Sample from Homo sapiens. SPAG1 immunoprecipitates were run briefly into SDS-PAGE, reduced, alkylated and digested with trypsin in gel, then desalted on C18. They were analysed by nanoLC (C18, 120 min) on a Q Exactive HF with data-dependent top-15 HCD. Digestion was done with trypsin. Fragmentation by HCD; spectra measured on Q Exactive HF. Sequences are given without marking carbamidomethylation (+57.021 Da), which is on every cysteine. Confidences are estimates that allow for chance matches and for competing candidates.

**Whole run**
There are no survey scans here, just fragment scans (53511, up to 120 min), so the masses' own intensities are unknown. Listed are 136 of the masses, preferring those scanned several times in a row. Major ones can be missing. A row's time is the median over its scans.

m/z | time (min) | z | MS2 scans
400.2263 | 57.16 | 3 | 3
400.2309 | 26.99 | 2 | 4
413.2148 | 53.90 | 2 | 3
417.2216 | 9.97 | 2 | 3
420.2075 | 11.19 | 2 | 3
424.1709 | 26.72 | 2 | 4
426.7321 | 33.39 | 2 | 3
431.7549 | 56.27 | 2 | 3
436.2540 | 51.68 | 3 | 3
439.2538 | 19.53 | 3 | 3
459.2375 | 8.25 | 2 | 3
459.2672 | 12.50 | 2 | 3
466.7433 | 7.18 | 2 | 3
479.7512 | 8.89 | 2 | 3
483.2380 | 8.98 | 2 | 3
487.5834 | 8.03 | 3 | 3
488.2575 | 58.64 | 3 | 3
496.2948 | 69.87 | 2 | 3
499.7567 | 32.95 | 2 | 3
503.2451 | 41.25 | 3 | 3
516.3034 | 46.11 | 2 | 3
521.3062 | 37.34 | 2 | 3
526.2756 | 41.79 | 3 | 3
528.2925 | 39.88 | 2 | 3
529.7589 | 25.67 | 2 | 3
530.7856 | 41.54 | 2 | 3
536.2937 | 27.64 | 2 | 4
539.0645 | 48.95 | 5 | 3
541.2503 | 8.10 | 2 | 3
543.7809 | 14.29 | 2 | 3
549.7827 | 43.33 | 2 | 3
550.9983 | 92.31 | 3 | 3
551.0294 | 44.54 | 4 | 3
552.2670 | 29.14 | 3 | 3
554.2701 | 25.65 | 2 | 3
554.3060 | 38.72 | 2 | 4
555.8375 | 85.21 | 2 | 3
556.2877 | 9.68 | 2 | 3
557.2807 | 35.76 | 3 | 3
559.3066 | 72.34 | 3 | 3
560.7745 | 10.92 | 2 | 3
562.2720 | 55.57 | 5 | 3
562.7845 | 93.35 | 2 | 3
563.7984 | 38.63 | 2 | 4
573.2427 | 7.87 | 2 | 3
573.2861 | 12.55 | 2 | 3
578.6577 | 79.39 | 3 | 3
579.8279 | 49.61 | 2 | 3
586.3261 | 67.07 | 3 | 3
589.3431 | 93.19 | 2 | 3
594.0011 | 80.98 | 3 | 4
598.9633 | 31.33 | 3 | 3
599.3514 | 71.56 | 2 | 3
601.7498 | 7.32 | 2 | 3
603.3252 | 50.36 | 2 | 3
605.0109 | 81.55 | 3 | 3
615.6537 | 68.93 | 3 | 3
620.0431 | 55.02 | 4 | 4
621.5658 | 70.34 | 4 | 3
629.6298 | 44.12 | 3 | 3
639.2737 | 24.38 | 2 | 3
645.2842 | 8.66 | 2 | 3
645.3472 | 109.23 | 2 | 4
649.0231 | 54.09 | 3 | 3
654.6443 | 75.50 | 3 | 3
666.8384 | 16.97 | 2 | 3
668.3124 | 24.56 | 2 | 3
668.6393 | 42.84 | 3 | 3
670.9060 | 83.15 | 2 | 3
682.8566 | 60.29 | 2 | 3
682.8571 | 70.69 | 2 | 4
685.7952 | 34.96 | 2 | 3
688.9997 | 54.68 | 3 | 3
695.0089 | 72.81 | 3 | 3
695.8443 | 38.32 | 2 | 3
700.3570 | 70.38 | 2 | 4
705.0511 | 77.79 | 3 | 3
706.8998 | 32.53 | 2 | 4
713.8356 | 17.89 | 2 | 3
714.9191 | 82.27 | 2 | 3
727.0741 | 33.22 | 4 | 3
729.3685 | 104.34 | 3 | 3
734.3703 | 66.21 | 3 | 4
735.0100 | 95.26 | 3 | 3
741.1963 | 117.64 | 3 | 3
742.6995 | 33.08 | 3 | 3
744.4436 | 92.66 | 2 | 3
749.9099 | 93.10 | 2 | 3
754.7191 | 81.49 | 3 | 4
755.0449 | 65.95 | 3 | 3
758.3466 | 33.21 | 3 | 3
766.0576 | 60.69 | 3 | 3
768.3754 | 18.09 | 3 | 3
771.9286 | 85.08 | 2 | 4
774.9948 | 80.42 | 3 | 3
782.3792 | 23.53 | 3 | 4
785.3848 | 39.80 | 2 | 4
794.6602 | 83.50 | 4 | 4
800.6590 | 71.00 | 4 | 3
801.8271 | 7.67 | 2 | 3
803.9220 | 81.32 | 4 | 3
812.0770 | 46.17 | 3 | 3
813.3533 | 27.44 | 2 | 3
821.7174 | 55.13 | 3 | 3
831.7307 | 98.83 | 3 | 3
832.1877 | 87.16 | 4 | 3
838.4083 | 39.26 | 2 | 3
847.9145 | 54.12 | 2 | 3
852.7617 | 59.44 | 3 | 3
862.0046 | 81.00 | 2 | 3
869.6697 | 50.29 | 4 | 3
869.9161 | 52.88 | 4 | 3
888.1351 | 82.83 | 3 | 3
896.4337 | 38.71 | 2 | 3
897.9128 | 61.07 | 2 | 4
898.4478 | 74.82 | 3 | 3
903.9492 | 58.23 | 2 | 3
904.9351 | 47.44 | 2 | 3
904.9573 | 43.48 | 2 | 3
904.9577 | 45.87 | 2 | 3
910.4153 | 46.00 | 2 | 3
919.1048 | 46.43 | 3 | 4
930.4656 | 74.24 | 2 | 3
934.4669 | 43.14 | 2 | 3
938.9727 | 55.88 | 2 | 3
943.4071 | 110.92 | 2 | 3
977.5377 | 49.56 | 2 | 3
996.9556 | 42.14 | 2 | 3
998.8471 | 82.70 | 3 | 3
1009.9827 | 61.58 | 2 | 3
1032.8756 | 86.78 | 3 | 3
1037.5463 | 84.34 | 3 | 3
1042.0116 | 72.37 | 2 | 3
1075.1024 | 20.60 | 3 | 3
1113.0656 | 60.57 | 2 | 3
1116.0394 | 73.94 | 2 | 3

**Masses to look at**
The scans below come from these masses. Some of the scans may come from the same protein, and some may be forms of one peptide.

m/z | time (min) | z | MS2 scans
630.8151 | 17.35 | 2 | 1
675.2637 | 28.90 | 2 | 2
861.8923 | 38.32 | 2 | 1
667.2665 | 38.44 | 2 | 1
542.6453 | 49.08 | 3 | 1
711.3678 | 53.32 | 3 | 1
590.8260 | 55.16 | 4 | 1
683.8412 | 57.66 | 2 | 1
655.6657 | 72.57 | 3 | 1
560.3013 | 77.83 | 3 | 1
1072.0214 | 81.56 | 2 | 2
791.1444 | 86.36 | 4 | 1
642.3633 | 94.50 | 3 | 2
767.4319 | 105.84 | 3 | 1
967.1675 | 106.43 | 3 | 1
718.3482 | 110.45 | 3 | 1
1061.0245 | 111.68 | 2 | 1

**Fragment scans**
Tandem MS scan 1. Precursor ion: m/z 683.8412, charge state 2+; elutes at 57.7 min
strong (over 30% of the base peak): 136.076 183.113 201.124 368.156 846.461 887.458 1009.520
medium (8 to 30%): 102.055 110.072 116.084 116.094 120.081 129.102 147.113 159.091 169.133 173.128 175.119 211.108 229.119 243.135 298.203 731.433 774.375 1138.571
Peptide: EVEYDELSAALK 0.90
Protein: Cytoplasmic dynein 2 heavy chain 1 (DYNC2H1, Q8NCM8)
Peak labels:
102.06 → a1
129.10 → y1-H2O
136.08 → immonium Y
147.11 → y1
201.12 → a2
211.11 → b2-H2O
229.12 → b2
243.14 → int(EL)
731.43 → y7
846.46 → y8
1009.52 → y9
1138.57 → y10

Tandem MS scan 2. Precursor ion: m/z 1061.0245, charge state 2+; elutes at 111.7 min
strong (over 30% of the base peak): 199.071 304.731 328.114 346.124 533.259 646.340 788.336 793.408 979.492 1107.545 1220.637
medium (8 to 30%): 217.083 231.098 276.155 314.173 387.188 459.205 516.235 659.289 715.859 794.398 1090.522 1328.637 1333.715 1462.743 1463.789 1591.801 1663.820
Peptide: DTELAEELLQWFLQEEK 0.99
Protein: Clathrin heavy chain 1 (CLTC, Q00610)
Peak labels:
199.07 → b2-H2O
217.08 → b2
231.10 → int(TE)
276.16 → y2
314.17 → int(ELA)
328.11 → b3-H2O
346.12 → b3
387.19 → y3-H2O
459.21 → b4
516.24 → y4-NH3
533.26 → y4
646.34 → y5
659.29 → b6
788.34 → b7
793.41 → y6
979.49 → y7
1090.52 → y8-NH3
1107.55 → y8
1220.64 → y9
1328.64 → b11
1333.72 → y10
1462.74 → y11
1591.80 → y12

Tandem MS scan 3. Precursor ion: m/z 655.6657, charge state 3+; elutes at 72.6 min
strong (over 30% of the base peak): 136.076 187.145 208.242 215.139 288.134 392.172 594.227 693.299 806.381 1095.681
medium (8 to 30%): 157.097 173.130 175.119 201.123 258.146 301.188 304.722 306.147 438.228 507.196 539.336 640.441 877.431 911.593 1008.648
Peptide: GTFLVTQAAAQALVSN(deam)GCR 0.90
Protein: (3R)-3-hydroxyacyl-CoA dehydrogenase (HSD17B8, Q92506)
Peak labels:
173.13 → int(VT-CO)
175.12 → y1
201.12 → int(VT)
288.13 → b3-H2O
306.15 → b3
392.17 → y3
507.20 → y4
594.23 → y5
693.30 → y6
806.38 → y7
877.43 → y8

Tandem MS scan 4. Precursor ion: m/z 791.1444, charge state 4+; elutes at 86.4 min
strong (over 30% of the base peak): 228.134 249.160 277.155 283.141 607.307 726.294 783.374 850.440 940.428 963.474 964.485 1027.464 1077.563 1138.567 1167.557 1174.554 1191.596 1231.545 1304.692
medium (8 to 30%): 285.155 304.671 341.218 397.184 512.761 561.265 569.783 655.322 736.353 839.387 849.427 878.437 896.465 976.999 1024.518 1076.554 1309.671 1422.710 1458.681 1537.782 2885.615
Peptide: FQEHLQLQNLGINPANIGFSTLTM(ox)ESDK 0.90
Protein: Clathrin heavy chain 1 (CLTC, Q00610)
Peak labels:
283.14 → int(NPA)
285.16 → int(NLG)
397.18 → int(NPAN)
512.76 → b8 2+
561.27 → b9-NH3 2+
569.78 → b9 2+
655.32 → b5
726.29 → y6
783.37 → b6
839.39 → y7
878.44 → b7-H2O
896.47 → b7
940.43 → y8
1024.52 → b8
1027.46 → y9
1138.57 → b9
1167.56 → y11-CH4SO
1231.55 → y11
1458.68 → y13

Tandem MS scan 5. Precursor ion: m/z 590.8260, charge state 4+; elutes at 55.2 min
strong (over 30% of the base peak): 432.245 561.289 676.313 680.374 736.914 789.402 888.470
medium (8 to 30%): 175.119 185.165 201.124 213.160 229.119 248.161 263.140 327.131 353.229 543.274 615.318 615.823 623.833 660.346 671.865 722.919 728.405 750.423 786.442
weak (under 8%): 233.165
Peptide: VPRPDGKPDNLGLLVLDEPSTK 0.90
Protein: Intraflagellar transport protein 46 homolog (IFT46, Q9NQC8)
Peak labels:
185.17 → int(LV-CO)
201.12 → int(LD-CO)
213.16 → int(LV)
229.12 → int(LD)
248.16 → y2
327.13 → int(PDN)
353.23 → b3
432.25 → y4
543.27 → y5-H2O
561.29 → y5
615.32 → b12-NH3 2+
615.82 → b12-NH3 2+ isotope
623.83 → b12 2+
671.87 → b13-NH3 2+
676.31 → y6
680.37 → b13 2+
728.41 → b14-NH3 2+
736.91 → b14 2+
750.42 → b7
786.44 → b15 2+
789.40 → y7
888.47 → y8

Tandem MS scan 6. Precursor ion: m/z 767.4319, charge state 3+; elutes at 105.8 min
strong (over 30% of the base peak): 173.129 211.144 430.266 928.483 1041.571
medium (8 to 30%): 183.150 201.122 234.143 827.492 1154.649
Peptide: SLPETIISM(ox)ASLTLGNILPVSK 0.60
Protein: Adhesion G-protein coupled receptor F1 (ADGRF1, Q5T601), if the peptide is right
Peak labels:
173.13 → a2
183.15 → int(LP-CO)
201.12 → b2
211.14 → int(LP)
234.14 → y2
430.27 → y4
827.49 → y8
1041.57 → y20-H2O 2+

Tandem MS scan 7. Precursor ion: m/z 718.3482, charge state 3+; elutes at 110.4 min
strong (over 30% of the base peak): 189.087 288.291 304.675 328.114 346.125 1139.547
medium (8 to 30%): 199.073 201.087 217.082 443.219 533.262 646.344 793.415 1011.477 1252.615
Compared with scan 2, this peptide measures about 31.99 Da heavier. Shared peaks include scan 2's b2, b3, y4, y5 and y6. Shifted by that mass: that scan's y7 to 1011.48, y8 to 1139.55, y9 to 1252.62.
Peptide: DTELAEELLQW(diox)FLQEEK 0.90
Protein: Clathrin heavy chain 1 (CLTC, Q00610)
Peak labels:
189.09 → a2
199.07 → b2-H2O
201.09 → int(AE)
217.08 → b2
328.11 → b3-H2O
346.13 → b3
443.22 → int(ELAE)
533.26 → y4
646.34 → y5
793.42 → y6
1011.48 → y7
1139.55 → y8
1252.62 → y9

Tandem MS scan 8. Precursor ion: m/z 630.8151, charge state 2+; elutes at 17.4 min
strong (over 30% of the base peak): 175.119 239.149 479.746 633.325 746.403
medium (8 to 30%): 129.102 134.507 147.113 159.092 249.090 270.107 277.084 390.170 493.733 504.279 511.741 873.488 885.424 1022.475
Peptide: no confident match

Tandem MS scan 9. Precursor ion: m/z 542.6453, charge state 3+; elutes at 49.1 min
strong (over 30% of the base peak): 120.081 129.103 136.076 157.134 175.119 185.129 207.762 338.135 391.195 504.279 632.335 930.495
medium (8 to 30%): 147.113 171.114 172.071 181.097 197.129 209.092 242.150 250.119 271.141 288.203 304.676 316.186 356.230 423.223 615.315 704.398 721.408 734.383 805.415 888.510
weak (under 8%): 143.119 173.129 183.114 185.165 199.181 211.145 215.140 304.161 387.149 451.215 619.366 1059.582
Peptide: LAVGNIKPESLSEIR 0.90
Protein: Cytoplasmic dynein 2 heavy chain 1 (DYNC2H1, Q8NCM8)
Peak labels:
157.13 → a2
175.12 → y1
185.13 → b2
271.14 → int(VGN)
288.20 → y2
356.23 → int(NIK)
504.28 → y4
704.40 → y6
721.41 → y13 2+
930.50 → y8

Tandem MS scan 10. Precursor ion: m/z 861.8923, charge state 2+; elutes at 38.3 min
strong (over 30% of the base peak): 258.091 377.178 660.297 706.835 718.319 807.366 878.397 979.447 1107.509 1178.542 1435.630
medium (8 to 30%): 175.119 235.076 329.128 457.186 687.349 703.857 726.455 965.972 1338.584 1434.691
Peptide: TSVPCAGATAFPADSDR 0.99
Protein: Cysteine protease ATG4B (ATG4B, Q9Y4P1)
Peak labels:
175.12 → y1
258.09 → int(PC)
329.13 → int(PCA)
377.18 → y3
457.19 → int(PCAGA)
660.30 → y6
718.32 → y14 2+
807.37 → y7
878.40 → y8
979.45 → y9
1107.51 → y11
1178.54 → y12
1338.58 → y13
1435.63 → y14

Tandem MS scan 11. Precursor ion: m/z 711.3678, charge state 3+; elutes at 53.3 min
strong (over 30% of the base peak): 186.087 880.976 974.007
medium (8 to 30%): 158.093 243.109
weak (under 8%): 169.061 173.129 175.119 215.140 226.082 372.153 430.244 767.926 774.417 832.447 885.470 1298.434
Peptide: NAGEPENTYILRPVFQQR 0.90
Protein: Dynein light chain Tctex-type protein 2B (DYNLT2B, Q8WW35)
Peak labels:
158.09 → a2
169.06 → b2-NH3
175.12 → y1
186.09 → b2
226.08 → b3-NH3
243.11 → b3
372.15 → b4
767.93 → y12 2+
774.42 → y6
832.45 → y13 2+
880.98 → y14 2+
974.01 → y16 2+

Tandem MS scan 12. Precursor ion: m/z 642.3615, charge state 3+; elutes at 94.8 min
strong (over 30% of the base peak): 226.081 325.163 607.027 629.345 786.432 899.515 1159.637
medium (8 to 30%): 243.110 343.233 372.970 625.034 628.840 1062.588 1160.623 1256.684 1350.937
Peptide: NQLSLLPPYICQLPLR 0.90
Protein: Leucine-rich repeat and calponin homology domain-containing protein 4 (LRCH4, O75427)
Peak labels:
226.08 → b2-NH3
243.11 → b2
628.84 → y10 2+
629.35 → y10 2+ isotope
786.43 → y6
899.52 → y7
1062.59 → y8
1159.64 → y9
1256.68 → y10

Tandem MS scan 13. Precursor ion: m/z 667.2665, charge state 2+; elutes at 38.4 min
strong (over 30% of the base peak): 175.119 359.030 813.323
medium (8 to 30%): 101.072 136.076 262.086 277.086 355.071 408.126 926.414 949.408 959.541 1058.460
Peptide: M(ox)EMISDFCER 0.85
Protein: Histo-blood group ABO system transferase (ABO, P16442)
Peak labels:
175.12 → y1
277.09 → b2
408.13 → b3
813.32 → y6
926.41 → y7

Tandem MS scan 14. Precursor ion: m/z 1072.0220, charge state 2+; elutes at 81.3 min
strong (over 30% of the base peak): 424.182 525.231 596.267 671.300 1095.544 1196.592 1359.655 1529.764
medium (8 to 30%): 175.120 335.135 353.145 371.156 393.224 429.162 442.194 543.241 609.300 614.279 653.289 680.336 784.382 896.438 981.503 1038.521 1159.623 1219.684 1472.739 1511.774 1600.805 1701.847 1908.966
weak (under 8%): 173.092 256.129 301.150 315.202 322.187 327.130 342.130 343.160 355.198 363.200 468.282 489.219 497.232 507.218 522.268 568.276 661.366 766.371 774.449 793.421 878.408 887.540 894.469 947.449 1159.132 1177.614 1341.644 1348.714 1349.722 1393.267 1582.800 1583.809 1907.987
Peptide: IPEMLFSETGGGEKYNDKK 0.60
Protein: Cytoplasmic dynein 2 heavy chain 1 (DYNC2H1, Q8NCM8), if the peptide is right
Peak labels:
947.45 → b8
981.50 → y8
1038.52 → y9
1095.54 → y10
1196.59 → y11

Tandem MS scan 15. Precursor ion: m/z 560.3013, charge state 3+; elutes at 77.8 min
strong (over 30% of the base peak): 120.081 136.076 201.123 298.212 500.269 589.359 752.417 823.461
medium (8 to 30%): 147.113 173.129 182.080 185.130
Peptide: LGLTDINEAYVETLK 0.90
Protein: Cysteine protease ATG4B (ATG4B, Q9Y4P1)
Peak labels:
136.08 → immonium Y
147.11 → y1
500.27 → b5
589.36 → y5
752.42 → y6
823.46 → y7

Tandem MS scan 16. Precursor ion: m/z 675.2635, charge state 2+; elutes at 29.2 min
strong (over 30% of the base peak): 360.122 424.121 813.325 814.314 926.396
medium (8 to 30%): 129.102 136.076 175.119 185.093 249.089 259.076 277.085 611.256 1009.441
Against scan 13, this peptide measures about 15.99 Da heavier. Shared peaks include that scan's b2, y1, y6 and y7. Shifted by that mass: that scan's b3 to 424.12.
Peptide: M(ox)EM(ox)ISDFCER 0.99
Protein: Histo-blood group ABO system transferase (ABO, P16442)
Peak labels:
175.12 → y1
249.09 → a2
259.08 → b2-H2O
277.09 → b2
360.12 → b3-CH4SO
424.12 → b3
611.26 → y4
813.33 → y6
926.40 → y7
1009.44 → y8-CH4SO

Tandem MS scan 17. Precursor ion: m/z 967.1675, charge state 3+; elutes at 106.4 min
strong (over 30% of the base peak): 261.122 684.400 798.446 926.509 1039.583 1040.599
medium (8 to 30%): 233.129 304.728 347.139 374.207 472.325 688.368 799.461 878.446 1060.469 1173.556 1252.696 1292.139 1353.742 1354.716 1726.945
Peptide: SVCVEEENIIPYITNVLQNPDLALR 0.90
Protein: Clathrin heavy chain 1 (CLTC, Q00610)
Peak labels:
233.13 → int(PY-CO)
261.12 → int(PY)
347.14 → b3
374.21 → int(IPY)
472.33 → y4
684.40 → y6
688.37 → int(PYITNV)
798.45 → y7
926.51 → y8
1039.58 → y9
1060.47 → b9
1173.56 → b10
1252.70 → y11
1353.74 → y12
1726.95 → y15

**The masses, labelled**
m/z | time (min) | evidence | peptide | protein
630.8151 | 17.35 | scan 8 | unlabelled | -
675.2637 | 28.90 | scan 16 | M(ox)EM(ox)ISDFCER | ABO
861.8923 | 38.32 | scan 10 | TSVPCAGATAFPADSDR | ATG4B
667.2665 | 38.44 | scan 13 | M(ox)EMISDFCER | ABO
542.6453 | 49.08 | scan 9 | LAVGNIKPESLSEIR | DYNC2H1
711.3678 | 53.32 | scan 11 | NAGEPENTYILRPVFQQR | DYNLT2B
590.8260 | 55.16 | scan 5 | VPRPDGKPDNLGLLVLDEPSTK | IFT46
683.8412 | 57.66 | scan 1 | EVEYDELSAALK | DYNC2H1
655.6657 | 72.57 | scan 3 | GTFLVTQAAAQALVSN(deam)GCR | HSD17B8
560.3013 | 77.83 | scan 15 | LGLTDINEAYVETLK | ATG4B
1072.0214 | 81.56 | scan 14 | IPEMLFSETGGGEKYNDKK (uncertain) | DYNC2H1, if the peptide is right
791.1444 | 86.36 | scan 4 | FQEHLQLQNLGINPANIGFSTLTM(ox)ESDK | CLTC
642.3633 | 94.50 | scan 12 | NQLSLLPPYICQLPLR | LRCH4
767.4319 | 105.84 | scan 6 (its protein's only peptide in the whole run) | SLPETIISM(ox)ASLTLGNILPVSK (uncertain) | ADGRF1, if the peptide is right (rests on one peptide)
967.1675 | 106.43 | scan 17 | SVCVEEENIIPYITNVLQNPDLALR | CLTC
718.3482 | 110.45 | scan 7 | DTELAEELLQW(diox)FLQEEK | CLTC
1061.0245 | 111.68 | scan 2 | DTELAEELLQWFLQEEK | CLTC

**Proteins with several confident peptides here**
- Scans 1 and 9: 2 peptides of Cytoplasmic dynein 2 heavy chain 1 (DYNC2H1, Q8NCM8). These scans cover residues 1933-1944 and 2990-3004 of its 4307 residues. Scan 14 may belong here too.
- Scans 2, 4, 7 and 17: 3 peptides of Clathrin heavy chain 1 (CLTC, Q00610). These scans cover residues 9-36, 326-350 and 1546-1562 of its 1675 residues.
- Scans 10 and 15: 2 peptides of Cysteine protease ATG4B (ATG4B, Q9Y4P1). These scans cover residues 185-201 and 230-244 of its 393 residues.